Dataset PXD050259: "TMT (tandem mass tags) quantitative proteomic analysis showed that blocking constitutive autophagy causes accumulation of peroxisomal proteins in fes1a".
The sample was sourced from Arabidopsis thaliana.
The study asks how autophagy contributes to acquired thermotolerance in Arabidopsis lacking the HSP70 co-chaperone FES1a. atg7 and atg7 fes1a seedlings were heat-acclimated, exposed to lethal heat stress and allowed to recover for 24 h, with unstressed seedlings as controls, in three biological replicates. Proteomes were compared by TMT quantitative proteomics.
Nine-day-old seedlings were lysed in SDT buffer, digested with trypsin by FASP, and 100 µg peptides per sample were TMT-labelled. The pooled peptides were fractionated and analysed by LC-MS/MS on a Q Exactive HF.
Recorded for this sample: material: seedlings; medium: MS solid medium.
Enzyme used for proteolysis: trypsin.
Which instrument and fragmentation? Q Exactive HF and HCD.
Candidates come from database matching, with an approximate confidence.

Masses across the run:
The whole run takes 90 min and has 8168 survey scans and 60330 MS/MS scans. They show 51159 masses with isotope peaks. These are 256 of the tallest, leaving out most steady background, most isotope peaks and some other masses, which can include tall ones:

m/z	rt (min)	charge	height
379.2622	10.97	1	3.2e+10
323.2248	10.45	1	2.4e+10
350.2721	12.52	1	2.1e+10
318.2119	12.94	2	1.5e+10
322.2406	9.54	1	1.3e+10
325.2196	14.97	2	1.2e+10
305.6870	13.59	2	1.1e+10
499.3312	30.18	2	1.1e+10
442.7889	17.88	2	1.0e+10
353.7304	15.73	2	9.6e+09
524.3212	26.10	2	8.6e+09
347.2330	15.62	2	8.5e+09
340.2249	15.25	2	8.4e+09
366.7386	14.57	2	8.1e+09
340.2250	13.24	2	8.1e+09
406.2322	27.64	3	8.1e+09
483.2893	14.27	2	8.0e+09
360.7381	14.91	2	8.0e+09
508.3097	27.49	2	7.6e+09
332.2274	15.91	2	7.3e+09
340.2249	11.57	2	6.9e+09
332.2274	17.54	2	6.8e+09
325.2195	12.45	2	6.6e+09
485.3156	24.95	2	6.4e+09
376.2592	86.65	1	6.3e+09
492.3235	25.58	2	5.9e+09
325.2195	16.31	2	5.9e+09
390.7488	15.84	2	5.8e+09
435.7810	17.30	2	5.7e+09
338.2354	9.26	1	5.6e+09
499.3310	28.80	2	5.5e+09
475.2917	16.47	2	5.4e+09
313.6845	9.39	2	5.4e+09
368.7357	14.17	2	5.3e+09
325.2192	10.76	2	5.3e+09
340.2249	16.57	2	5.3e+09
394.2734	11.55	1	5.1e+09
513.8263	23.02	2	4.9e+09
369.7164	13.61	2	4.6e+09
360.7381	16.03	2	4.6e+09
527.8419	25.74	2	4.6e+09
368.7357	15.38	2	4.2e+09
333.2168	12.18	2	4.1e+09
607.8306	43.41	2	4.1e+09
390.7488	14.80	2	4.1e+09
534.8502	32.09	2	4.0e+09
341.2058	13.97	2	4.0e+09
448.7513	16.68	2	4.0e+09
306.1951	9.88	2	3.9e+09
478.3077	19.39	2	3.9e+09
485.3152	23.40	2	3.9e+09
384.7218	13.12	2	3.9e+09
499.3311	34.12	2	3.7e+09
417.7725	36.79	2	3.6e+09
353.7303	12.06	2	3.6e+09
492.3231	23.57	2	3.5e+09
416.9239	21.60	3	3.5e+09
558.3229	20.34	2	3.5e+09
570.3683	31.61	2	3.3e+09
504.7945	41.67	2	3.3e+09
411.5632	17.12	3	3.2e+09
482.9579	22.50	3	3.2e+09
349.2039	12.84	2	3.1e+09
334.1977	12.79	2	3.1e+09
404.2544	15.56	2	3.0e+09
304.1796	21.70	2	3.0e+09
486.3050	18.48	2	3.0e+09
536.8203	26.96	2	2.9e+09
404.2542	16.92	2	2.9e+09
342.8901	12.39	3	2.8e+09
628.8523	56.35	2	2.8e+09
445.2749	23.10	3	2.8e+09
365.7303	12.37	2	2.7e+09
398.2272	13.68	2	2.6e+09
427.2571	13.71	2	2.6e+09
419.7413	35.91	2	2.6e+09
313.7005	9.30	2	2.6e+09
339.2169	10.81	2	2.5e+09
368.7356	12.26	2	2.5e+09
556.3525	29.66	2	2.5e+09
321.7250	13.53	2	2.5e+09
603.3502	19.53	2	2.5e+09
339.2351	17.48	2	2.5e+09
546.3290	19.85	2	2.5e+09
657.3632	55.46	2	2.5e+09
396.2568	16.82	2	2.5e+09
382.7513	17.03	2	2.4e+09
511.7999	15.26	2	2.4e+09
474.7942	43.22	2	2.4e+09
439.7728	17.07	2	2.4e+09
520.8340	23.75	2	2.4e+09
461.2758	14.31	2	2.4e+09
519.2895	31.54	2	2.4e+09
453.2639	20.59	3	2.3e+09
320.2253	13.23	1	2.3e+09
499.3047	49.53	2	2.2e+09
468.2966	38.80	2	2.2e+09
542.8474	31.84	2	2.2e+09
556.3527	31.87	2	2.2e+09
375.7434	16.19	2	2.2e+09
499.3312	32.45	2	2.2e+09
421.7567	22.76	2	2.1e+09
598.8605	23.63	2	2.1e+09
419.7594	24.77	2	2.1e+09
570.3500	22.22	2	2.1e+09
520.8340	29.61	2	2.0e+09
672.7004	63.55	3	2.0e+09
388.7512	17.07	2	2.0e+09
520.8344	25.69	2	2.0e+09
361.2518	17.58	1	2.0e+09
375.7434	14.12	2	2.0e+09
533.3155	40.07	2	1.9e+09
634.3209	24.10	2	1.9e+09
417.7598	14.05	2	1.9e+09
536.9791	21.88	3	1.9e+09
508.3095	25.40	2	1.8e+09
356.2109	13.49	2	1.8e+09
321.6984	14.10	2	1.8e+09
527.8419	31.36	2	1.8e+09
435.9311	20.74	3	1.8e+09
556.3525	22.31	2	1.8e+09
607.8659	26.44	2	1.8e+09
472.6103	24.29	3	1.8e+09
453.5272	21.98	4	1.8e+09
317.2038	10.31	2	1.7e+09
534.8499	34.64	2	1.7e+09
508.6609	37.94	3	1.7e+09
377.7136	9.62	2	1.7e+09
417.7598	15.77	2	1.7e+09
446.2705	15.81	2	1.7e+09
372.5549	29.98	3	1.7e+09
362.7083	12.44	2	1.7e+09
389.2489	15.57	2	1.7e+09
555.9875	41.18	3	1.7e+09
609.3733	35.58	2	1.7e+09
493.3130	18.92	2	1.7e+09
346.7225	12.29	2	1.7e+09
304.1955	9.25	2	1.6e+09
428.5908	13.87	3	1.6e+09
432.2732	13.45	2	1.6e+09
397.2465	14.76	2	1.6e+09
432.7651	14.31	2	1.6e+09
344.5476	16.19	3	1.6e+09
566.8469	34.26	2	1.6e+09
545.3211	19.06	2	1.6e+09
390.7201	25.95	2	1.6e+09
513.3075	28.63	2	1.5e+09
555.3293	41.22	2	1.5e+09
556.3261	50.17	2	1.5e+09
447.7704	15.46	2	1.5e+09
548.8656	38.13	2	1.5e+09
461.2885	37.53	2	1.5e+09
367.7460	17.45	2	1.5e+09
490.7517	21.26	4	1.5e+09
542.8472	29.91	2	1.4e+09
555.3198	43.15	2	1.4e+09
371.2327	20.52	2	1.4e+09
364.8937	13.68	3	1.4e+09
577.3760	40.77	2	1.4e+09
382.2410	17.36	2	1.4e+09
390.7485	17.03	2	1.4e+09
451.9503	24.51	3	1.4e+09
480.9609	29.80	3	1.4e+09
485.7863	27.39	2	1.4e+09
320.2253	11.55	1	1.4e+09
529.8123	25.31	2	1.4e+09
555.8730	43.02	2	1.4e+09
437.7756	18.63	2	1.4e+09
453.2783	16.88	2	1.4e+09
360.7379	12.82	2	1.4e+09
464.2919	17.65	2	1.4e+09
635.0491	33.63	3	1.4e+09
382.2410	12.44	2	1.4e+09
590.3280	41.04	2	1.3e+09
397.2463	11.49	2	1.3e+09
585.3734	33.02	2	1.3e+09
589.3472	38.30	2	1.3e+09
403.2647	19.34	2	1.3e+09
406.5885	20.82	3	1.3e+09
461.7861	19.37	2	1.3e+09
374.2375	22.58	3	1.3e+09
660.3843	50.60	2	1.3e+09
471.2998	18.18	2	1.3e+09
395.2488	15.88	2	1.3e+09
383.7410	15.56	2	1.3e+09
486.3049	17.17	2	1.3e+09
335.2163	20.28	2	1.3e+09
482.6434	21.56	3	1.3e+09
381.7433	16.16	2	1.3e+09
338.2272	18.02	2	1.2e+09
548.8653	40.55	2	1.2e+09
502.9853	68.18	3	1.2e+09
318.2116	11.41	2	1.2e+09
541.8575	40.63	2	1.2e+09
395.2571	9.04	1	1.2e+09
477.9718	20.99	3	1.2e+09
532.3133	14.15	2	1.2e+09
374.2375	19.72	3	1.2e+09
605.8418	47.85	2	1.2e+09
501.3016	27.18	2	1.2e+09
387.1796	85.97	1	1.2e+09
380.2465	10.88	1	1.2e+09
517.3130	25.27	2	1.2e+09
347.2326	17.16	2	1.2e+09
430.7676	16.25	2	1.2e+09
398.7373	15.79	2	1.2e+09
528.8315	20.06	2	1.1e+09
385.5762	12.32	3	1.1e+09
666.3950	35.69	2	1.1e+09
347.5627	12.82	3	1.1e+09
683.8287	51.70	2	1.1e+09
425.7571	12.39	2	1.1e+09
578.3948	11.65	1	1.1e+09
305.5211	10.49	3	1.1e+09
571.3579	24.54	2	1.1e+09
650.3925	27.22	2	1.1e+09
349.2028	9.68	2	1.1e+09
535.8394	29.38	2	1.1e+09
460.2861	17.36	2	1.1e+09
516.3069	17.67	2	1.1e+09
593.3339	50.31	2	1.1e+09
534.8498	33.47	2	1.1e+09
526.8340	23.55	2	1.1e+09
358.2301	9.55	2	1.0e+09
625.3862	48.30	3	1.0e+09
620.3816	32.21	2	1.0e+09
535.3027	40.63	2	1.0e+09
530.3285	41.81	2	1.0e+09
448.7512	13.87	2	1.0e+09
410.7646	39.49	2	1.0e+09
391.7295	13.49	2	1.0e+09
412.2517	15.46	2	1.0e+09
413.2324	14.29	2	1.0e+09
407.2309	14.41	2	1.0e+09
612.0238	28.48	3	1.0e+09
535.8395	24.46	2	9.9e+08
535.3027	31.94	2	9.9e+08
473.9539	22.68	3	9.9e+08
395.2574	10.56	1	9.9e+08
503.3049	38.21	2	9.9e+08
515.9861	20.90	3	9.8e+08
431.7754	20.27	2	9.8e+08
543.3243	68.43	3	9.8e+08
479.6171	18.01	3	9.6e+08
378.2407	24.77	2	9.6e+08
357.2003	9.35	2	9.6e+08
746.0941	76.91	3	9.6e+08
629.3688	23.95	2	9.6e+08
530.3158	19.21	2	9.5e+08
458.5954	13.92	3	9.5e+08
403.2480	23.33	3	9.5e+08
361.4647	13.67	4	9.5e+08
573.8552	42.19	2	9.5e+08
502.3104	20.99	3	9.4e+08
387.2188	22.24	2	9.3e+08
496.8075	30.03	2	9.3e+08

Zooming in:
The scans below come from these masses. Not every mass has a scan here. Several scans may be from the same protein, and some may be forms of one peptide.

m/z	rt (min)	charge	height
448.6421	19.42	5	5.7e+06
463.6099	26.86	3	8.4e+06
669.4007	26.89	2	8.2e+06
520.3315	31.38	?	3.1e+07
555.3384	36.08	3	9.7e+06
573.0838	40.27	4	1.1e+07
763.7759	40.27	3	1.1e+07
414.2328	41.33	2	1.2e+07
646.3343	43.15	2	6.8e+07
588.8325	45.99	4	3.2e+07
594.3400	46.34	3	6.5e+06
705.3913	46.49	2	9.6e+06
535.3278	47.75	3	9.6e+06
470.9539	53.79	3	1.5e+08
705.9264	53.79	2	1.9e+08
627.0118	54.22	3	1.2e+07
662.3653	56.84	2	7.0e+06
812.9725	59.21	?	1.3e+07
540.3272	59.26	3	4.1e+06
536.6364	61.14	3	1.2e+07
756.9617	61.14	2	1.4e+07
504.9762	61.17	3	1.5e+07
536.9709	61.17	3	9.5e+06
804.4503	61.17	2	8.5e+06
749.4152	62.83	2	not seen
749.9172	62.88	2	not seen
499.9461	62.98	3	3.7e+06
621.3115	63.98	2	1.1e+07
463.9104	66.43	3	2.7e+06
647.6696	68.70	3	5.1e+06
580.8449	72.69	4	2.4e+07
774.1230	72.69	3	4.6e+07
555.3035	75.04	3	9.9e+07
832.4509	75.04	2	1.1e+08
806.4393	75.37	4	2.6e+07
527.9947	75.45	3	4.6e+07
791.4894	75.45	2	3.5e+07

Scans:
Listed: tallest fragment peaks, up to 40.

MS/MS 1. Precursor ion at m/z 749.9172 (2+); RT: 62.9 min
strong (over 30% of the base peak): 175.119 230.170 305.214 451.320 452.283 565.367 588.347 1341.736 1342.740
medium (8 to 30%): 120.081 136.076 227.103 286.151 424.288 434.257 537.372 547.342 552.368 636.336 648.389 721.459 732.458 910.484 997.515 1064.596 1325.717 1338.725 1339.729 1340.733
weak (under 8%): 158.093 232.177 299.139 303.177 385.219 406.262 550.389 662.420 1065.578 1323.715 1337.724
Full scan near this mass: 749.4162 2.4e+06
Sequences that fit:
1. [+304.2071]-ELTFDSVVQR picked at isotope +1 | 0.99
Interpreted peaks: 175.119 (y1 +R), 303.177 (y2 +Q), 588.347 (y5 +SVV), 434.257 (b1 +[+304.2071]-E), 547.342 (b2 +L), 648.389 (b3 +T), 910.484 (b5 +FD), 997.515 (b6 +S), 1323.715 (b9 +VVQ), 158.093 (y1-NH3), 286.151 (y2-NH3), 385.219 (y3-NH3), 406.262 (a1), 120.081 (imm. F), 305.214 (tag ion)

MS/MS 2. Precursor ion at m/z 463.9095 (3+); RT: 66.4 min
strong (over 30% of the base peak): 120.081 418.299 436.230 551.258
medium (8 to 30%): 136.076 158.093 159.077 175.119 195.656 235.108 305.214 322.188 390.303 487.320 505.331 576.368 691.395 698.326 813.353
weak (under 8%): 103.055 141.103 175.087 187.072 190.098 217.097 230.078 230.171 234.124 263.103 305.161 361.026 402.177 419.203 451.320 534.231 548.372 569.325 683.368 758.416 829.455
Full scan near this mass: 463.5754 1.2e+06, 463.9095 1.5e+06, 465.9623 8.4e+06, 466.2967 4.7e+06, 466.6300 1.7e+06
Sequences that fit:
1. [+304.2071]-ISADFDNFR picked at isotope +1 | 0.99
Interpreted peaks: 175.119 (y1 +R), 322.188 (y2 +F), 436.230 (y3 +N), 551.258 (y4 +D), 698.326 (y5 +F), 813.353 (y6 +D), 418.299 (b1 +[+304.2071]-I), 505.331 (b2 +S), 576.368 (b3 +A), 691.395 (b4 +D), 158.093 (y1-NH3), 305.161 (y2-NH3), 419.203 (y3-NH3), 534.231 (y4-NH3), 487.320 (b2-H2O), 390.303 (a1), 548.372 (a3), 159.077 (internal SA), 187.072 (internal AD), 230.078 (internal DN), 235.108 (internal DF-CO), 263.103 (internal DF), 120.081 (imm. F), 305.214 (tag ion)

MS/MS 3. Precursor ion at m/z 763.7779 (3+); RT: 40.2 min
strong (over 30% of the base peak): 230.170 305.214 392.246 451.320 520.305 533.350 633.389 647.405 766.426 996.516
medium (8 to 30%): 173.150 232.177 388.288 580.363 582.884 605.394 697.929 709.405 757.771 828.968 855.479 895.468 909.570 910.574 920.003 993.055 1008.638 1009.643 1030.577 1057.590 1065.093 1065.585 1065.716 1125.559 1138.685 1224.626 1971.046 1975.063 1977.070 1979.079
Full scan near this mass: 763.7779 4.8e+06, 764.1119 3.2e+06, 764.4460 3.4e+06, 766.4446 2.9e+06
Sequences that fit:
1. [+304.2071]-SQIK[+304.2071]VETEGEEK[+304.2071] | 0.99
Interpreted peaks: 451.320 (y1 +K[+304.2071]), 580.363 (y2 +E), 709.405 (y3 +E), 766.426 (y4 +G), 895.468 (y5 +E), 996.516 (y6 +T), 1125.559 (y7 +E), 1224.626 (y8 +V), 828.968 (y9++ +K[+304.2071]), 392.246 (b1 +[+304.2071]-S), 520.305 (b2 +Q), 633.389 (b3 +I), 533.350 (b4++ +K[+304.2071]), 582.884 (b5++ +V), 647.405 (b6++ +E), 697.929 (b7++ +T), 855.479 (b10++ +EGE), 920.003 (b11++ +E), 605.394 (a3), 757.771 (prec-H2O+++), 305.214 (tag ion)

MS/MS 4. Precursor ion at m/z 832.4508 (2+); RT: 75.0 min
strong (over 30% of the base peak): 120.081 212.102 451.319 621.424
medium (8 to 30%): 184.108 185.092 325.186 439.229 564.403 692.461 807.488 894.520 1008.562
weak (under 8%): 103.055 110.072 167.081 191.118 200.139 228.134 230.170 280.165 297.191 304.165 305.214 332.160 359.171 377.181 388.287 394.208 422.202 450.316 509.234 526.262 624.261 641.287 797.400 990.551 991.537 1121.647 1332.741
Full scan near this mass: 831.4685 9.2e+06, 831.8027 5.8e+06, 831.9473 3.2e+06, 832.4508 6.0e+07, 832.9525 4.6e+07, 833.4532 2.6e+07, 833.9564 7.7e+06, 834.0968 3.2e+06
Sequences that fit:
1. [+42.0106]-AAFPNLNSDAGLK[+304.2071] | 0.99
Interpreted peaks: 451.319 (y1 +K[+304.2071]), 564.403 (y2 +L), 621.424 (y3 +G), 692.461 (y4 +A), 807.488 (y5 +D), 894.520 (y6 +S), 1008.562 (y7 +N), 1121.647 (y8 +L), 1332.741 (y10 +PN), 185.092 (b2 +[+42.0106]-AA), 332.160 (b3 +F), 990.551 (y7-H2O), 991.537 (y7-NH3), 167.081 (b2-H2O), 304.165 (a3), 184.108 (internal PN-CO), 200.139 (internal NL-CO), 212.102 (internal PN), 228.134 (internal NL), 325.186 (internal PNL), 359.171 (internal FPN), 439.229 (internal PNLN), 526.262 (internal PNLNS), 641.287 (internal PNLNSD), 120.081 (imm. F), 305.214 (tag ion)

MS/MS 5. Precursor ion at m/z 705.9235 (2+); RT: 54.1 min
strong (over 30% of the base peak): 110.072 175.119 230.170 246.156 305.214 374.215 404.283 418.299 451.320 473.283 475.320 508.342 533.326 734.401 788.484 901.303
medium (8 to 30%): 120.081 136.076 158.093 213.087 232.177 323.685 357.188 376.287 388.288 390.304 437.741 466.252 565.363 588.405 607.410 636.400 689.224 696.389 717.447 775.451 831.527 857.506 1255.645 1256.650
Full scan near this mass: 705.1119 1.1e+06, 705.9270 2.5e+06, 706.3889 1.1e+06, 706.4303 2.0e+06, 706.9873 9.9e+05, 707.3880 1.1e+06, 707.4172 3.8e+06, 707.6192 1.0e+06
Sequences that fit:
1. [+304.2071]-LDLEANK[+304.2071] | 0.99
Interpreted peaks: 451.320 (y1 +K[+304.2071]), 565.363 (y2 +N), 636.400 (y3 +A), 418.299 (b1 +[+304.2071]-L), 533.326 (b2 +D), 775.451 (b4 +LE), 390.304 (a1), 305.214 (tag ion)

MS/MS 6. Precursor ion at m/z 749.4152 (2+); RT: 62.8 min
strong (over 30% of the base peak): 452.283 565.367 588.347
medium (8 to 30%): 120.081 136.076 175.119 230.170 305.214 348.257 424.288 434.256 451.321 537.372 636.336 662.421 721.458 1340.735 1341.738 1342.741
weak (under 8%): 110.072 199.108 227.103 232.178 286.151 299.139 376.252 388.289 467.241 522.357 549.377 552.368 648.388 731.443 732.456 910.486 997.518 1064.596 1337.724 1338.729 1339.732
Sequences that fit:
1. [+304.2071]-ELTFDSVVQR | 0.99
Interpreted peaks: 175.119 (y1 +R), 588.347 (y5), 434.256 (b1 +[+304.2071]-E), 648.388 (b3 +LT), 910.486 (b5 +FD), 997.518 (b6 +S), 286.151 (y2-NH3), 467.241 (y8-H2O++), 120.081 (imm. F), 305.214 (tag ion)

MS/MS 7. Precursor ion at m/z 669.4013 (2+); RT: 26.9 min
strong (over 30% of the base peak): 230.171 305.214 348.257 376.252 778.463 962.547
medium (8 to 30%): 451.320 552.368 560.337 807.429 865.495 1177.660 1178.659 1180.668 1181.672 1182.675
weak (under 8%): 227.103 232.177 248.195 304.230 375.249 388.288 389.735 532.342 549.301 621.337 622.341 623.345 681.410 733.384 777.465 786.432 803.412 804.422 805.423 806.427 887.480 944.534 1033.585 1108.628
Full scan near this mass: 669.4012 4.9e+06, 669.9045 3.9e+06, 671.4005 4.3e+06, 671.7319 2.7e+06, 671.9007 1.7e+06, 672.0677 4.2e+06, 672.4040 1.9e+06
Sequences that fit:
1. [+304.2071]-APSPETK[+304.2071] | 0.99
Interpreted peaks: 451.320 (y1 +K[+304.2071]), 552.368 (y2 +T), 681.410 (y3 +E), 778.463 (y4 +P), 389.735 (y4++), 865.495 (y5 +S), 962.547 (y6 +P), 376.252 (b1 +[+304.2071]-A), 560.337 (b3 +PS), 786.432 (b5 +PE), 887.480 (b6 +T), 944.534 (y6-H2O), 348.257 (a1), 532.342 (a3), 227.103 (internal PE), 305.214 (tag ion)

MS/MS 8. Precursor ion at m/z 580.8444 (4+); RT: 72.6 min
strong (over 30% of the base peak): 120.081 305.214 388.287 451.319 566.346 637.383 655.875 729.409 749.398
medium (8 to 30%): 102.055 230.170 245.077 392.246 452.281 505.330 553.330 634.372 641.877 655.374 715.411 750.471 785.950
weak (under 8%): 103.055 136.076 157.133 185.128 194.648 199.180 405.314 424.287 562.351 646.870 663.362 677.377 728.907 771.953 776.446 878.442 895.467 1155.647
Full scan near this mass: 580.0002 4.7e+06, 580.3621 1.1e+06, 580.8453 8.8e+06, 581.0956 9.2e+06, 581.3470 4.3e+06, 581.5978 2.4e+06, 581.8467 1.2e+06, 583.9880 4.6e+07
Sequences that fit:
1. [+304.2071]-SIEDEK[+304.2071]FLLADK[+304.2071] | 0.99
Interpreted peaks: 451.319 (y1 +K[+304.2071]), 566.346 (y2 +D), 637.383 (y3 +A), 750.471 (y4 +L), 392.246 (b1 +[+304.2071]-S), 505.330 (b2 +I), 634.372 (b3 +E), 749.398 (b4 +D), 878.442 (b5 +E), 655.875 (b6++ +K[+304.2071]), 729.409 (b7++ +F), 785.950 (b8++ +L), 646.870 (b6-H2O++), 157.133 (internal LA-CO), 185.128 (internal LA), 245.077 (internal ED), 562.351 (internal EK[+304.2071]), 677.377 (internal DEK[+304.2071]), 102.055 (imm. E), 120.081 (imm. F), 305.214 (tag ion)

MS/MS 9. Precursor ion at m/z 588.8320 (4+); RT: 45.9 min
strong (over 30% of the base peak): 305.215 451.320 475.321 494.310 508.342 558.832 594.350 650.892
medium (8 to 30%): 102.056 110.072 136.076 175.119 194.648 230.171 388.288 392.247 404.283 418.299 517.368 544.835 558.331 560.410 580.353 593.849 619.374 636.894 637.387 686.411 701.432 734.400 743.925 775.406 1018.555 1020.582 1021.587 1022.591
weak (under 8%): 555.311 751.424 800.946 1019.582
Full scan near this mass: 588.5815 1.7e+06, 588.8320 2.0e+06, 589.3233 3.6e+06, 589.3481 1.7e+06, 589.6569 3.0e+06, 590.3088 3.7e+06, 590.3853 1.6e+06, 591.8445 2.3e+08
Sequences that fit:
1. [+304.2071]-SYK[+304.2071]EALADNNEGK[+304.2071] picked at isotope +1 | 0.99
Interpreted peaks: 451.320 (y1 +K[+304.2071]), 508.342 (y2 +G), 637.387 (y3 +E), 751.424 (y4 +N), 392.247 (b1 +[+304.2071]-S), 555.311 (b2 +Y), 494.310 (b3++ +K[+304.2071]), 558.832 (b4++ +E), 594.350 (b5++ +A), 650.892 (b6++ +L), 686.411 (b7++ +A), 743.925 (b8++ +D), 800.946 (b9++ +N), 619.374 (y3-H2O), 734.400 (y4-NH3), 102.056 (imm. E), 136.076 (imm. Y), 305.215 (tag ion)

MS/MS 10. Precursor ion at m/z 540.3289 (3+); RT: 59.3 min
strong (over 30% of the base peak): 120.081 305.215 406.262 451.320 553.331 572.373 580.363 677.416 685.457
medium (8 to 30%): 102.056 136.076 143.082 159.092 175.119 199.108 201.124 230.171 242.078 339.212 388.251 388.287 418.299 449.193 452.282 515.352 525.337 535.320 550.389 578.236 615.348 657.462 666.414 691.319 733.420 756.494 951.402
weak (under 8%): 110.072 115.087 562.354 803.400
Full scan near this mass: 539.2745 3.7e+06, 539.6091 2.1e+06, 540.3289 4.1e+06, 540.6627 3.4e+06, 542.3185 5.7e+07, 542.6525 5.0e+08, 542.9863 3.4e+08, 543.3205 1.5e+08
Sequences that fit:
1. [+304.2071]-LPQPTTPEK[+304.2071] | 0.70
Interpreted peaks: 451.320 (y1 +K[+304.2071]), 580.363 (y2 +E), 677.416 (y3 +P), 339.212 (y3++), 418.299 (b1 +[+304.2071]-L), 515.352 (b2 +P), 562.354 (y2-H2O), 102.056 (imm. E), 305.215 (tag ion)
Further peaks fit a co-eluting peptide: [+304.2071]-TFLGSDLENC[+57.0215]R, 3+, precursor 539.27. Ions: 175.119 (y1), 449.193 (y3), 553.331 (b2), 578.236 (y4), 666.414 (b3), 691.319 (y5)

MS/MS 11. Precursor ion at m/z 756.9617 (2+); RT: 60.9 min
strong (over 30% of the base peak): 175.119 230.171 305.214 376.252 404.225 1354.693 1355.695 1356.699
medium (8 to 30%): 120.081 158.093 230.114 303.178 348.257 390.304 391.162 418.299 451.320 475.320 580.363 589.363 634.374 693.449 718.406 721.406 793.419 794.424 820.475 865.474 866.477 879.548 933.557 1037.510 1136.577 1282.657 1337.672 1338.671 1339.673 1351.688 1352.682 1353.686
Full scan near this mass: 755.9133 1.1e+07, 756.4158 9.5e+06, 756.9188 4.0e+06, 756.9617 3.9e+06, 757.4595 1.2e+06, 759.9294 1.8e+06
Sequences that fit:
1. [+304.2071]-LTDSVLEK[+304.2071] | 0.99
Interpreted peaks: 451.320 (y1 +K[+304.2071]), 580.363 (y2 +E), 693.449 (y3 +L), 879.548 (y5 +SV), 418.299 (b1 +[+304.2071]-L), 634.374 (b3 +TD), 721.406 (b4 +S), 820.475 (b5 +V), 933.557 (b6 +L), 390.304 (a1), 305.214 (tag ion)
Further peaks fit a co-eluting peptide: [+304.2071]-AVNEFLETQR, 2+, precursor 755.91. Ions: 175.119 (y1), 303.178 (y2), 404.225 (y3), 475.320 (b2), 589.363 (b3), 718.406 (b4), 793.419 (y6), 865.474 (b5)

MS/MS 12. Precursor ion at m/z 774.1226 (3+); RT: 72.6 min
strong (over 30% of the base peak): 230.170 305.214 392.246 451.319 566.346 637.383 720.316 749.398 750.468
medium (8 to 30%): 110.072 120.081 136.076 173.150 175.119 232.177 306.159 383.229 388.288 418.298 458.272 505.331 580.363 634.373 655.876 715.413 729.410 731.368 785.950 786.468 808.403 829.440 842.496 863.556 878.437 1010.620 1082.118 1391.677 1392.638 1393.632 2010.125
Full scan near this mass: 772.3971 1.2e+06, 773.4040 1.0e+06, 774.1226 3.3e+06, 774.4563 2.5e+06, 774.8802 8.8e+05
Same neutral mass as scan 8, at another charge and at about the same time. Shared peaks include scan 8's b5, b6++, b7++, b8++, y1, y2, y3 and y4.
Sequences that fit:
1. [+304.2071]-SIEDEK[+304.2071]FLLADK[+304.2071] | 0.99
Interpreted peaks: 451.319 (y1 +K[+304.2071]), 566.346 (y2 +D), 637.383 (y3 +A), 750.468 (y4 +L), 863.556 (y5 +L), 1010.620 (y6 +F), 392.246 (b1 +[+304.2071]-S), 505.331 (b2 +I), 634.373 (b3 +E), 749.398 (b4 +D), 878.437 (b5 +E), 655.876 (b6++ +K[+304.2071]), 729.410 (b7++ +F), 785.950 (b8++ +L), 842.496 (b9++ +L), 120.081 (imm. F), 305.214 (tag ion)

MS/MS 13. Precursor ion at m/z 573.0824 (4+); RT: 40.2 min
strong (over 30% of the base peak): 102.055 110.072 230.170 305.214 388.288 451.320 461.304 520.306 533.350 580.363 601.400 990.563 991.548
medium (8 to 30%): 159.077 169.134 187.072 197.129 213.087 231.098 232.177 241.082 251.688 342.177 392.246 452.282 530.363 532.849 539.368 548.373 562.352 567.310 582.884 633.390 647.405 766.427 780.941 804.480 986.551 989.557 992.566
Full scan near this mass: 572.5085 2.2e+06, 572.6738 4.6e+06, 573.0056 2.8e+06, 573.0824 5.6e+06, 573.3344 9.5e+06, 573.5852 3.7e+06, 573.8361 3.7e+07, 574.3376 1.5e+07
The same neutral mass as scan 3, at another charge and at about the same time. Shared peaks include that scan's b2, b3, b4++, b5++, b6++, y1, y2 and y4.
Sequences that fit:
1. [+304.2071]-SQIK[+304.2071]VETEGEEK[+304.2071] | 0.99
Interpreted peaks: 451.320 (y1 +K[+304.2071]), 580.363 (y2 +E), 766.427 (y4 +GE), 392.246 (b1 +[+304.2071]-S), 520.306 (b2 +Q), 633.390 (b3 +I), 533.350 (b4++ +K[+304.2071]), 582.884 (b5++ +V), 647.405 (b6++ +E), 562.352 (y2-H2O), 102.055 (imm. E), 305.214 (tag ion)

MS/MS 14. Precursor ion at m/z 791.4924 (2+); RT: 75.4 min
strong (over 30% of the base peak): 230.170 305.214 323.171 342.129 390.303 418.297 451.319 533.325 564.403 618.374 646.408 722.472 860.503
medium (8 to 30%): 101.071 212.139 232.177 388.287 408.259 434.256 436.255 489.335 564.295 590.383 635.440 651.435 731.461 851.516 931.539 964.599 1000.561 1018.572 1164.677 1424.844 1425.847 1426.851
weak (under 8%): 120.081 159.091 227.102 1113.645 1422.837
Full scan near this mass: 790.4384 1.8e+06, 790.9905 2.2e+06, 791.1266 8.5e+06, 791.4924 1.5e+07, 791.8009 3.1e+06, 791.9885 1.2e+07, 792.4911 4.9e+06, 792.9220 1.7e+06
Sequences that fit:
1. [+304.2071]-IAEIEASLK[+304.2071] | 0.99
Interpreted peaks: 451.319 (y1 +K[+304.2071]), 564.403 (y2 +L), 651.435 (y3 +S), 722.472 (y4 +A), 851.516 (y5 +E), 964.599 (y6 +I), 1164.677 (y8 +AE), 418.297 (b1 +[+304.2071]-I), 489.335 (b2 +A), 618.374 (b3 +E), 731.461 (b4 +I), 860.503 (b5 +E), 931.539 (b6 +A), 1018.572 (b7 +S), 1000.561 (b7-H2O), 1113.645 (b8-H2O), 390.303 (a1), 590.383 (a3), 305.214 (tag ion)

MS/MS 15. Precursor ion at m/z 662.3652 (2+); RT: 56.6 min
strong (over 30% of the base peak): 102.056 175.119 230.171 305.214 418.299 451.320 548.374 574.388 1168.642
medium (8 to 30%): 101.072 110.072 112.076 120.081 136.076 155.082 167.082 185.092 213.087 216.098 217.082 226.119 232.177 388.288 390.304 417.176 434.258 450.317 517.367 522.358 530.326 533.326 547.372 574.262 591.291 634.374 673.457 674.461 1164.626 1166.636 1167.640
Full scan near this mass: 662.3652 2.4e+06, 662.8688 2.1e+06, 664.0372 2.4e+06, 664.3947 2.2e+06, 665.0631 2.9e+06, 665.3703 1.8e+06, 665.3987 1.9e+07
Sequences that fit:
1. [+304.2071]-EVTVPGFDR | 0.98
Interpreted peaks: 175.119 (y1 +R), 591.291 (y5), 434.258 (b1 +[+304.2071]-E), 533.326 (b2 +V), 634.374 (b3 +T), 574.262 (y5-NH3), 102.056 (imm. E), 120.081 (imm. F), 305.214 (tag ion)

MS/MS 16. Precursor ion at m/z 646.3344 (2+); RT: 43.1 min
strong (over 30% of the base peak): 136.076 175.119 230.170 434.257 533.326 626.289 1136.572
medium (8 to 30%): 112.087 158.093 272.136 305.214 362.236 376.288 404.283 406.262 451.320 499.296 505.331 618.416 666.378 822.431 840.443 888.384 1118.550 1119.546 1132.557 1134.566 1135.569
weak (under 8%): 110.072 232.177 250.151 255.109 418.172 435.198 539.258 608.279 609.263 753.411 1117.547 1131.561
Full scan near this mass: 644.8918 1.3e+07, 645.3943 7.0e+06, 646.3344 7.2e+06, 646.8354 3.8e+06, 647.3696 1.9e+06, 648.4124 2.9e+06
Sequences that fit:
1. [+304.2071]-VFDSSYNR | 0.99
Interpreted peaks: 175.119 (y1 +R), 539.258 (y4 +SYN), 626.289 (y5 +S), 888.384 (y7 +FD), 404.283 (b1 +[+304.2071]-V), 666.378 (b3 +FD), 753.411 (b4 +S), 840.443 (b5 +S), 1117.547 (b7 +YN), 158.093 (y1-NH3), 272.136 (y2-NH3), 435.198 (y3-NH3), 608.279 (y5-H2O), 609.263 (y5-NH3), 822.431 (b5-H2O), 376.288 (a1), 112.087 (imm. R-NH3), 136.076 (imm. Y), 305.214 (tag ion)

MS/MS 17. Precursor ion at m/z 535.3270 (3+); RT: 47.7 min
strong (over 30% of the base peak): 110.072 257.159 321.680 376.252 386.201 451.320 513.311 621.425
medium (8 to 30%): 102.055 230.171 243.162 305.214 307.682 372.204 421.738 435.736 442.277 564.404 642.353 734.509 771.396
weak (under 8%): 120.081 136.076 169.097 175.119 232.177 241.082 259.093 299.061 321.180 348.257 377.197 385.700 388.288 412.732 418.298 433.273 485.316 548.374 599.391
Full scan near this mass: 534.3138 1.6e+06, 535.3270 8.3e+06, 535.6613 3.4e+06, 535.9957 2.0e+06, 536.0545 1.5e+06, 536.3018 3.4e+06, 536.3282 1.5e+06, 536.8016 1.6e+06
Sequences that fit:
1. [+304.2071]-AHEEVLGLK[+304.2071] | 0.99
Interpreted peaks: 451.320 (y1 +K[+304.2071]), 564.404 (y2 +L), 621.425 (y3 +G), 734.509 (y4 +L), 376.252 (b1 +[+304.2071]-A), 513.311 (b2 +H), 257.159 (b2++), 642.353 (b3 +E), 321.680 (b3++), 771.396 (b4 +E), 386.201 (b4++), 435.736 (b5++ +V), 377.197 (b4-H2O++), 348.257 (a1), 485.316 (a2), 241.082 (internal EE-H2O), 259.093 (internal EE), 102.055 (imm. E), 110.072 (imm. H), 305.214 (tag ion)

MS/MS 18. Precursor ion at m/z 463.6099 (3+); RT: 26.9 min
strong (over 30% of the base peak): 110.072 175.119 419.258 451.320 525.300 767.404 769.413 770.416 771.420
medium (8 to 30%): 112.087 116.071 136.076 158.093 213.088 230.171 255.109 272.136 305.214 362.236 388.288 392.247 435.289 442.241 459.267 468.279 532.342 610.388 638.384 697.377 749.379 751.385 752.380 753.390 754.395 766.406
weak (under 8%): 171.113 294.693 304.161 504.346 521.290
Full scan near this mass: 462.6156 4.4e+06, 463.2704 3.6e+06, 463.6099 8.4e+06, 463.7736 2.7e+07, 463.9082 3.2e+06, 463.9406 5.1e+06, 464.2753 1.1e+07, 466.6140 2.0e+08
Sequences that fit:
1. [+304.2071]-NLPDGHK[+304.2071] | 0.95
Interpreted peaks: 451.320 (y1 +K[+304.2071]), 294.693 (y2++ +H), 419.258 (b1 +[+304.2071]-N), 532.342 (b2 +L), 504.346 (a2), 110.072 (imm. H), 305.214 (tag ion)

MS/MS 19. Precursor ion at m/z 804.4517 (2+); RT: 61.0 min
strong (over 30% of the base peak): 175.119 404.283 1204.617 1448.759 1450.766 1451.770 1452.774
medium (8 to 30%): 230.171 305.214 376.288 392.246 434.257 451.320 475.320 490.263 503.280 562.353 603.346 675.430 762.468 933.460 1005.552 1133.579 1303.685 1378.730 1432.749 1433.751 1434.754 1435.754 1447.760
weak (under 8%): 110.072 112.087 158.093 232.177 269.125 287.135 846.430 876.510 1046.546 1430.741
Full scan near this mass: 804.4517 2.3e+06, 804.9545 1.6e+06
Sequences that fit:
1. [+304.2071]-VASLSNELSVER | 0.99
Interpreted peaks: 175.119 (y1 +R), 490.263 (y4 +SVE), 603.346 (y5 +L), 846.430 (y7 +NE), 933.460 (y8 +S), 1046.546 (y9 +L), 1133.579 (y10 +S), 1204.617 (y11 +A), 404.283 (b1 +[+304.2071]-V), 475.320 (b2 +A), 562.353 (b3 +S), 675.430 (b4 +L), 762.468 (b5 +S), 876.510 (b6 +N), 1005.552 (b7 +E), 158.093 (y1-NH3), 287.135 (y2-NH3), 376.288 (a1), 112.087 (imm. R-NH3), 305.214 (tag ion)

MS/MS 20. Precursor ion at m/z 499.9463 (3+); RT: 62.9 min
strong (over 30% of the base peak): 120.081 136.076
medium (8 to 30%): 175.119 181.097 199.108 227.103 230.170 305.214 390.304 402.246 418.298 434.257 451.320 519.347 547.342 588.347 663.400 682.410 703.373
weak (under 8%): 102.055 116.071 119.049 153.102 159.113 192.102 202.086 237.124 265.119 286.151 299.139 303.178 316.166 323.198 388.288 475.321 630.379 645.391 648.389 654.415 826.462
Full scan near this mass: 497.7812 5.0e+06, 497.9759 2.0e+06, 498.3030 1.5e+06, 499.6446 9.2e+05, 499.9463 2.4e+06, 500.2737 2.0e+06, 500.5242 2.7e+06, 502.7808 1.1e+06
The same neutral mass as scan 6, in a different charge state and at about the same time. The peaks in common include scan 6's b1, b3, y1 and y5.
Sequences that fit:
1. [+304.2071]-ELTFDSVVQR | 0.99
Interpreted peaks: 175.119 (y1 +R), 303.178 (y2 +Q), 402.246 (y3 +V), 588.347 (y5 +SV), 703.373 (y6 +D), 434.257 (b1 +[+304.2071]-E), 547.342 (b2 +L), 648.389 (b3 +T), 286.151 (y2-NH3), 630.379 (b3-H2O), 519.347 (a2), 102.055 (imm. E), 120.081 (imm. F), 305.214 (tag ion)

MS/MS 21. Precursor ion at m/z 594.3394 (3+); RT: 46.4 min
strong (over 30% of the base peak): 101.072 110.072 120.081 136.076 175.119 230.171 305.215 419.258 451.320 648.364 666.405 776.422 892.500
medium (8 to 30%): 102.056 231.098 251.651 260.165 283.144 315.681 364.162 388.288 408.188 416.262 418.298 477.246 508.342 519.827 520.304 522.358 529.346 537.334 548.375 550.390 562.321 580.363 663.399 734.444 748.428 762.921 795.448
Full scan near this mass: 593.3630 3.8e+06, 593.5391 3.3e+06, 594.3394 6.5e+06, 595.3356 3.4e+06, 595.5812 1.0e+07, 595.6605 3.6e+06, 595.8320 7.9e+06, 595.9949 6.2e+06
Sequences that fit:
1. [+304.2071]-NTQQIPEHLLQR | 0.99
Interpreted peaks: 175.119 (y1 +R), 416.262 (y3 +LQ), 529.346 (y4 +L), 666.405 (y5 +H), 795.448 (y6 +E), 892.500 (y7 +P), 419.258 (b1 +[+304.2071]-N), 520.304 (b2 +T), 648.364 (b3 +Q), 776.422 (b4 +Q), 748.428 (a4), 364.162 (internal PEH), 477.246 (internal IPEH), 101.072 (imm. Q), 102.056 (imm. E), 110.072 (imm. H), 305.215 (tag ion)

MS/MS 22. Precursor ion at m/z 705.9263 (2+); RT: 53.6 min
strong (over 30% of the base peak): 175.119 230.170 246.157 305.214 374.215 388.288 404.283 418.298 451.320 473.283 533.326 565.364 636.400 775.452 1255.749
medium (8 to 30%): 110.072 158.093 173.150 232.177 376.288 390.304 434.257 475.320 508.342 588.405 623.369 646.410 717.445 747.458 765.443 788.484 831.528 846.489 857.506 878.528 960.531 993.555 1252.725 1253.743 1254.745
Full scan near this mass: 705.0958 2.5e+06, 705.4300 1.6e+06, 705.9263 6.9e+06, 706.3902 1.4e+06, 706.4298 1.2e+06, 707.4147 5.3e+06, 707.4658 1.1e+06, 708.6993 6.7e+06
The same precursor as scan 5. Recurring here: that scan's b1, b2, b4, y1, y2 and y3.
Sequences that fit:
1. [+304.2071]-LDLEANK[+304.2071] | 0.99
Interpreted peaks: 451.320 (y1 +K[+304.2071]), 565.364 (y2 +N), 636.400 (y3 +A), 765.443 (y4 +E), 878.528 (y5 +L), 993.555 (y6 +D), 418.298 (b1 +[+304.2071]-L), 533.326 (b2 +D), 646.410 (b3 +L), 775.452 (b4 +E), 846.489 (b5 +A), 960.531 (b6 +N), 390.304 (a1), 747.458 (a4), 305.214 (tag ion)

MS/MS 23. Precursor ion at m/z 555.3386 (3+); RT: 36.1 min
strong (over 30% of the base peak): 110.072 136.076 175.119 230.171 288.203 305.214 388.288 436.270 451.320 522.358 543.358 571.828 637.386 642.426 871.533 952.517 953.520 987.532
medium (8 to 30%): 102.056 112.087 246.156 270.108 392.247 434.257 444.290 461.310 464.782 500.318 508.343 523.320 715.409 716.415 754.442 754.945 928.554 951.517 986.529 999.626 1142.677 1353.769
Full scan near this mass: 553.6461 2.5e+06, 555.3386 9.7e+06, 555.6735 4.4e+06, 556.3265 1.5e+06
Sequences that fit:
1. [+304.2071]-RVVPDGVN[+0.9840]AK[+304.2071] | 0.99
Interpreted peaks: 451.320 (y1 +K[+304.2071]), 522.358 (y2 +A), 637.386 (y3 +N[+0.9840]), 871.533 (b5), 436.270 (b5++), 928.554 (b6 +G), 464.782 (b6++), 571.828 (b8++ +VN[+0.9840]), 543.358 (b2-NH3), 642.426 (b3-NH3), 270.108 (internal PDG), 112.087 (imm. R-NH3), 305.214 (tag ion)

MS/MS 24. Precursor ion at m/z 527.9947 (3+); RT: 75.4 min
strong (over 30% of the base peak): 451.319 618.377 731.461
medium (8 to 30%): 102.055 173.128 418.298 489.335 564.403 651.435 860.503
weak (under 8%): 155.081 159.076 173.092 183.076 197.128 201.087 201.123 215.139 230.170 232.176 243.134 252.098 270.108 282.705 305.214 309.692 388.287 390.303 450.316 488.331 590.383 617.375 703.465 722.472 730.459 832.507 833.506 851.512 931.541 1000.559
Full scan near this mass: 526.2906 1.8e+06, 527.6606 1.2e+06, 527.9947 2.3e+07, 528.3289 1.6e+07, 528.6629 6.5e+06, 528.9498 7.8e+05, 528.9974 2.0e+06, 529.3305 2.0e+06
Same neutral mass as scan 14, at another charge and at about the same time. Shared peaks include that scan's b4, b5, b6, y1, y2, y3, y4 and y5.
Sequences that fit:
1. [+304.2071]-IAEIEASLK[+304.2071] | 0.99
Interpreted peaks: 451.319 (y1 +K[+304.2071]), 564.403 (y2 +L), 282.705 (y2++), 651.435 (y3 +S), 722.472 (y4 +A), 851.512 (y5 +E), 418.298 (b1 +[+304.2071]-I), 489.335 (b2 +A), 618.377 (b3 +E), 731.461 (b4 +I), 860.503 (b5 +E), 931.541 (b6 +A), 833.506 (y5-H2O), 1000.559 (b7-H2O), 390.303 (a1), 590.383 (a3), 703.465 (a4), 832.507 (a5), 159.076 (internal AS), 173.092 (internal AE-CO), 173.128 (internal SL-CO), 183.076 (internal AE-H2O), 201.087 (internal AE), 201.123 (internal SL), 215.139 (internal EI-CO), 243.134 (internal EI), 102.055 (imm. E), 305.214 (tag ion)

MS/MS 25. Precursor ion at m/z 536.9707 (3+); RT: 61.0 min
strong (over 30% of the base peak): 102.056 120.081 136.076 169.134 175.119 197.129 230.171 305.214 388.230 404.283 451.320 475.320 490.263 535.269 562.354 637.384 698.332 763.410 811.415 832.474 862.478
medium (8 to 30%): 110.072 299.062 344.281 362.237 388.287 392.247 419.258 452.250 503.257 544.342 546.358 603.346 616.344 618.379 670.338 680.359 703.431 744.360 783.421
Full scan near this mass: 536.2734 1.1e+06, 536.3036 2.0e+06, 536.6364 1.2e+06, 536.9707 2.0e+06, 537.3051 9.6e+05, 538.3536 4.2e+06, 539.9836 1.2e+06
Sequences that fit:
1. [+304.2071]-VASLSNELSVER picked at isotope +1 | 0.99
Interpreted peaks: 175.119 (y1 +R), 490.263 (y4 +SVE), 603.346 (y5 +L), 404.283 (b1 +[+304.2071]-V), 475.320 (b2 +A), 562.354 (b3 +S), 544.342 (b3-H2O), 102.056 (imm. E), 305.214 (tag ion)

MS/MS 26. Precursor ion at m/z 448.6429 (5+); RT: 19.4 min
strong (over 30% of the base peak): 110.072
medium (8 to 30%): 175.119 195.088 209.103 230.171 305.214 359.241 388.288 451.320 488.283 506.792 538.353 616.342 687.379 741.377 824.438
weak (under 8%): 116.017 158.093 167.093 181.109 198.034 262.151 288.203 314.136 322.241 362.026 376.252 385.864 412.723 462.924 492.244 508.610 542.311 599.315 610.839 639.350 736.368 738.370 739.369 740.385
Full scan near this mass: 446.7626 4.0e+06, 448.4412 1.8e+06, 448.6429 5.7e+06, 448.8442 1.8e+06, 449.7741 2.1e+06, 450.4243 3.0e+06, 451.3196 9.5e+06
Sequences that fit:
1. [+304.2071]-C[+57.0215]K[+304.2071]DAHGHHAQEALR picked at isotope +1 | 0.99
Interpreted peaks: 175.119 (y1 +R), 288.203 (y2 +L), 359.241 (y3 +A), 488.283 (y4 +E), 616.342 (y5 +Q), 687.379 (y6 +A), 824.438 (y7 +H), 412.723 (y7++), 385.864 (y10+++ +HGH), 506.792 (b3++ +[+304.2071]-C[+57.0215]K[+304.2071]D), 542.311 (b4++ +A), 610.839 (b5++ +H), 639.350 (b6++ +G), 158.093 (y1-NH3), 599.315 (y5-NH3), 167.093 (internal HG-CO), 181.109 (internal AH-CO), 195.088 (internal HG), 209.103 (internal AH), 110.072 (imm. H), 305.214 (tag ion)

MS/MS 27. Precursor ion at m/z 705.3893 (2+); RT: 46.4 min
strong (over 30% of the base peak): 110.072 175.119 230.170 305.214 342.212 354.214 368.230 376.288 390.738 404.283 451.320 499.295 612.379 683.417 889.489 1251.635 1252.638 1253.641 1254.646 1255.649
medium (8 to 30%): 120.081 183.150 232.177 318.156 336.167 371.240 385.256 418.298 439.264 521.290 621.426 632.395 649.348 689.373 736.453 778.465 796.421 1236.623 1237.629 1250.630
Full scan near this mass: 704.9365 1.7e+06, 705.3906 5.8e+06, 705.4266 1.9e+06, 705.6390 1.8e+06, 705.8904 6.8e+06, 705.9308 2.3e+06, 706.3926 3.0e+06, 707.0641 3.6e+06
Sequences that fit:
1. [+304.2071]-TDAGFAGTPIR | 0.99
Interpreted peaks: 175.119 (y1 +R), 385.256 (y3 +PI), 889.489 (y9), 521.290 (b2 +[+304.2071]-TD), 649.348 (b4 +AG), 796.421 (b5 +F), 368.230 (y3-NH3), 120.081 (imm. F), 305.214 (tag ion)

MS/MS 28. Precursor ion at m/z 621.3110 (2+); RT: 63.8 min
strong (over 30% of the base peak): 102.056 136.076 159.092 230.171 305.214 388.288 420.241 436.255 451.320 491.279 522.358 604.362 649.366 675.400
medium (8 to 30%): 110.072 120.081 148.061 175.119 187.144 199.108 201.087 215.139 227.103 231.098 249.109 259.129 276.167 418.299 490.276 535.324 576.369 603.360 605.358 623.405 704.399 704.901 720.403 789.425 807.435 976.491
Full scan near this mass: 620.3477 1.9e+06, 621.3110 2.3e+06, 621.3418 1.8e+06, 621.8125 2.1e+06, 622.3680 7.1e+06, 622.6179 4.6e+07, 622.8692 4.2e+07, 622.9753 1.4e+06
Sequences that fit:
1. [+304.2071]-MVNASWTE | 0.95
Interpreted peaks: 148.061 (y1 +E), 249.109 (y2 +T), 436.255 (b1 +[+304.2071]-M), 535.324 (b2 +V), 649.366 (b3 +N), 720.403 (b4 +A), 807.435 (b5 +S), 231.098 (y2-H2O), 789.425 (b5-H2O), 976.491 (b6-NH3), 102.056 (imm. E), 159.092 (imm. W), 305.214 (tag ion)

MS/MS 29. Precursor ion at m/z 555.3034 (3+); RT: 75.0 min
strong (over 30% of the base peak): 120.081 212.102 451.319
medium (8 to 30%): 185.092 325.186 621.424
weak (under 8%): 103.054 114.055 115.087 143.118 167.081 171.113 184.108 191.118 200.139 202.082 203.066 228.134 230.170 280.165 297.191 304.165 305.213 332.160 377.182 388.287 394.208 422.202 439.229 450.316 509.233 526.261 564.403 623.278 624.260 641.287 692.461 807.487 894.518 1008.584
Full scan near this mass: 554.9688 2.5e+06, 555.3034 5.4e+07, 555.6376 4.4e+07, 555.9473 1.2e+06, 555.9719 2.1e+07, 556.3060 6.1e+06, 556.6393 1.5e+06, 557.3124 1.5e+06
Same neutral mass as scan 4, at another charge and at about the same time. Shared peaks include that scan's b2, b3, y1, y2, y3, y4, y5 and y6.
Sequences that fit:
1. [+42.0106]-AAFPNLNSDAGLK[+304.2071] | 0.99
Interpreted peaks: 451.319 (y1 +K[+304.2071]), 564.403 (y2 +L), 621.424 (y3 +G), 692.461 (y4 +A), 807.487 (y5 +D), 894.518 (y6 +S), 114.055 (b1 +[+42.0106]-A), 185.092 (b2 +A), 332.160 (b3 +F), 167.081 (b2-H2O), 304.165 (a3), 143.118 (internal GL-CO), 171.113 (internal GL), 184.108 (internal PN-CO), 200.139 (internal NL-CO), 202.082 (internal NS), 203.066 (internal SD), 212.102 (internal PN), 228.134 (internal NL), 325.186 (internal PNL), 439.229 (internal PNLN), 526.261 (internal PNLNS), 641.287 (internal PNLNSD), 120.081 (imm. F), 305.213 (tag ion)

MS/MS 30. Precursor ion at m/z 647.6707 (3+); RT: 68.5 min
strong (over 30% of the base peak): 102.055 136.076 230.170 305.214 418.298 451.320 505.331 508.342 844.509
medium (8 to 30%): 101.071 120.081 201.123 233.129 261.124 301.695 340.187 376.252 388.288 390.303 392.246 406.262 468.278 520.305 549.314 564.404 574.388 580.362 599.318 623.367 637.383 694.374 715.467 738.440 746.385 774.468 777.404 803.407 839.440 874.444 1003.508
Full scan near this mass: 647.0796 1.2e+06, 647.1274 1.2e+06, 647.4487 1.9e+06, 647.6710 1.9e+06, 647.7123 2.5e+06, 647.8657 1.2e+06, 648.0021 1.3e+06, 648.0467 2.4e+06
Sequences that fit:
1. [+304.2071]-YMFGAEVTDDGK[+304.2071] | 0.99
Interpreted peaks: 451.320 (y1 +K[+304.2071]), 508.342 (y2 +G), 623.367 (y3 +D), 839.440 (y5 +TD), 468.278 (b1 +[+304.2071]-Y), 599.318 (b2 +M), 746.385 (b3 +F), 803.407 (b4 +G), 874.444 (b5 +A), 102.055 (imm. E), 120.081 (imm. F), 136.076 (imm. Y), 305.214 (tag ion)

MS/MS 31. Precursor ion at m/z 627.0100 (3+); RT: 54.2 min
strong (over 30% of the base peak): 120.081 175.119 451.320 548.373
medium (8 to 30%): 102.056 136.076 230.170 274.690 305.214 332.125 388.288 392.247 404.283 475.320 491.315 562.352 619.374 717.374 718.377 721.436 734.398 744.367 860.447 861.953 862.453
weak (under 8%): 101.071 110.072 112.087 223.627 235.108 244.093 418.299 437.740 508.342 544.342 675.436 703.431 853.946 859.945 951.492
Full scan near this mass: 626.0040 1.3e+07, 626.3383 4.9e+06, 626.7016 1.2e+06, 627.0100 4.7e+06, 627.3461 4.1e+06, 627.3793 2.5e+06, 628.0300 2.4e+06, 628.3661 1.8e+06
Against scan 19, this peptide measures about 271.12 Da heavier. Shared peaks include that scan's b1, b2, b3, b4 and y1.
Sequences that fit:
1. [+304.2071]-VASLSNELSVERDR | 0.99
Interpreted peaks: 175.119 (y1 +R), 223.627 (y3++ +RD), 437.740 (y7++), 404.283 (b1 +[+304.2071]-V), 475.320 (b2 +A), 562.352 (b3 +S), 675.436 (b4 +L), 744.367 (y6-NH3), 544.342 (b3-H2O), 102.056 (imm. E), 112.087 (imm. R-NH3), 305.214 (tag ion)

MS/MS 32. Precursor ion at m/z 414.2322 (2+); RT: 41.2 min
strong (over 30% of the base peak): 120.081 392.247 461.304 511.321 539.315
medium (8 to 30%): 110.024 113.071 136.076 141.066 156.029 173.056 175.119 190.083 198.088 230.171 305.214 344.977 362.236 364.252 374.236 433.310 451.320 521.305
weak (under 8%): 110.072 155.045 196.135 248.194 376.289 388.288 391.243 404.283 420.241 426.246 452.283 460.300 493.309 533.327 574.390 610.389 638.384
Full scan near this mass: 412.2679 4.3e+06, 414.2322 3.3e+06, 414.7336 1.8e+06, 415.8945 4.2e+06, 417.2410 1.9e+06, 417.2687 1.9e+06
Sequences that fit: none found

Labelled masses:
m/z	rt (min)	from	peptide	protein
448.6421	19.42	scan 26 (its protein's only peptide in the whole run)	[+304.2071]-C[+57.0215]K[+304.2071]DAHGHHAQEALR picked at isotope +1	RPL10A (or a close relative) (rests on one peptide)
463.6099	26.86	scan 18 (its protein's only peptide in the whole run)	[+304.2071]-NLPDGHK[+304.2071]	GRDP1 (rests on one peptide)
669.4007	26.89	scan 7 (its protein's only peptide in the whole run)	[+304.2071]-APSPETK[+304.2071]	ISTL1 (rests on one peptide)
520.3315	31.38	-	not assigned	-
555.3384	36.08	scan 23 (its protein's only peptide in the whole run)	[+304.2071]-RVVPDGVN[+0.9840]AK[+304.2071]	RPL10A (rests on one peptide)
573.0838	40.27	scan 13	[+304.2071]-SQIK[+304.2071]VETEGEEK[+304.2071]	GrpE protein homolog (Q9XQC7)
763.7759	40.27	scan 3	[+304.2071]-SQIK[+304.2071]VETEGEEK[+304.2071]	GrpE protein homolog (Q9XQC7)
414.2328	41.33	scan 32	not assigned	-
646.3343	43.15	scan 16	[+304.2071]-VFDSSYNR	FKBP13
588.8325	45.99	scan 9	[+304.2071]-SYK[+304.2071]EALADNNEGK[+304.2071] picked at isotope +1	GrpE protein homolog (Q9XQC7)
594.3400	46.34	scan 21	[+304.2071]-NTQQIPEHLLQR	GTPase Der (A0A178VLJ5)
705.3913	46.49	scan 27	[+304.2071]-TDAGFAGTPIR	GTPase Der (A0A178VLJ5)
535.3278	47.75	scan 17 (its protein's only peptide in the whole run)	[+304.2071]-AHEEVLGLK[+304.2071]	GSTU9 (rests on one peptide)
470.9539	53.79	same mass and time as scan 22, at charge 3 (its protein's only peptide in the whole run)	[+304.2071]-LDLEANK[+304.2071]	RPS4D (rests on one peptide)
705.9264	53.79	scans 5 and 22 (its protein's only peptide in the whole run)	[+304.2071]-LDLEANK[+304.2071]	RPS4D (rests on one peptide)
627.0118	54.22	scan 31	[+304.2071]-VASLSNELSVERDR	GrpE protein homolog (Q9XQC7)
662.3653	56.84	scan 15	[+304.2071]-EVTVPGFDR	Prolyl endopeptidase (F4I2A0)
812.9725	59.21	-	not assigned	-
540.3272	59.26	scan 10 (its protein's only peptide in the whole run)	[+304.2071]-LPQPTTPEK[+304.2071] (uncertain)	Calmodulin-binding protein-related (Q9M1H1), if the peptide is right (rests on one peptide)
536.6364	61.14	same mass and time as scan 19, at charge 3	[+304.2071]-VASLSNELSVER	GrpE protein homolog (Q9XQC7)
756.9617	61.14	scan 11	[+304.2071]-LTDSVLEK[+304.2071]	Prolyl endopeptidase (F4I2A0)
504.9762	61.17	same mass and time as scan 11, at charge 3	[+304.2071]-LTDSVLEK[+304.2071]	Prolyl endopeptidase (F4I2A0)
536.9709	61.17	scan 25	[+304.2071]-VASLSNELSVER picked at isotope +1	GrpE protein homolog (Q9XQC7)
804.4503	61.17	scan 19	[+304.2071]-VASLSNELSVER	GrpE protein homolog (Q9XQC7)
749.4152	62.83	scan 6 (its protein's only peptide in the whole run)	[+304.2071]-ELTFDSVVQR	At4g01037 (rests on one peptide)
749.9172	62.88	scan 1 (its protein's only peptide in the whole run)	[+304.2071]-ELTFDSVVQR picked at isotope +1	At4g01037 (rests on one peptide)
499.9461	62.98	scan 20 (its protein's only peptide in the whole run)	[+304.2071]-ELTFDSVVQR	At4g01037 (rests on one peptide)
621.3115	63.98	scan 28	[+304.2071]-MVNASWTE	Prolyl endopeptidase (F4I2A0)
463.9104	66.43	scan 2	[+304.2071]-ISADFDNFR picked at isotope +1	GrpE protein homolog (Q9XQC7)
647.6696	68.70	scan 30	[+304.2071]-YMFGAEVTDDGK[+304.2071]	Prolyl endopeptidase (F4I2A0)
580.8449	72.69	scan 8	[+304.2071]-SIEDEK[+304.2071]FLLADK[+304.2071]	GrpE protein homolog (Q9XQC7)
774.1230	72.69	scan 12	[+304.2071]-SIEDEK[+304.2071]FLLADK[+304.2071]	GrpE protein homolog (Q9XQC7)
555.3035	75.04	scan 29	[+42.0106]-AAFPNLNSDAGLK[+304.2071]	At1g30230
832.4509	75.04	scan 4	[+42.0106]-AAFPNLNSDAGLK[+304.2071]	At1g30230
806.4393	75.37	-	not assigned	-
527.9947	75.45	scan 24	[+304.2071]-IAEIEASLK[+304.2071]	GrpE protein homolog (Q9XQC7)
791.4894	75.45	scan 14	[+304.2071]-IAEIEASLK[+304.2071]	GrpE protein homolog (Q9XQC7)

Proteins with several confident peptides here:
- Scans 2, 3, 8, 9, 12, 13, 14, 19, 24, 25 and 31: 7 peptides of GrpE protein homolog (EMB1241, Q9XQC7). These scans cover residues 118-165, 169-177 and 211-222 of its 326 residues.
- Scans 11, 15, 28 and 30: 4 peptides of Prolyl endopeptidase (At1g76140, F4I2A0). These scans cover residues 120-127, 308-319, 502-510 and 788-795 of its 795 residues.
- Scans 21 and 27: 2 peptides of GTPase Der (AXX17_At3g12040, A0A178VLJ5). These scans cover residues 149-160 and 630-640 of its 675 residues.
- Scans 23 and 26: 2 peptides of Large ribosomal subunit protein uL16z (RPL10A, Q93VT9). These scans cover residues 140-153 and 189-198 of its 220 residues. 1 of the peptides could also come from a close relative.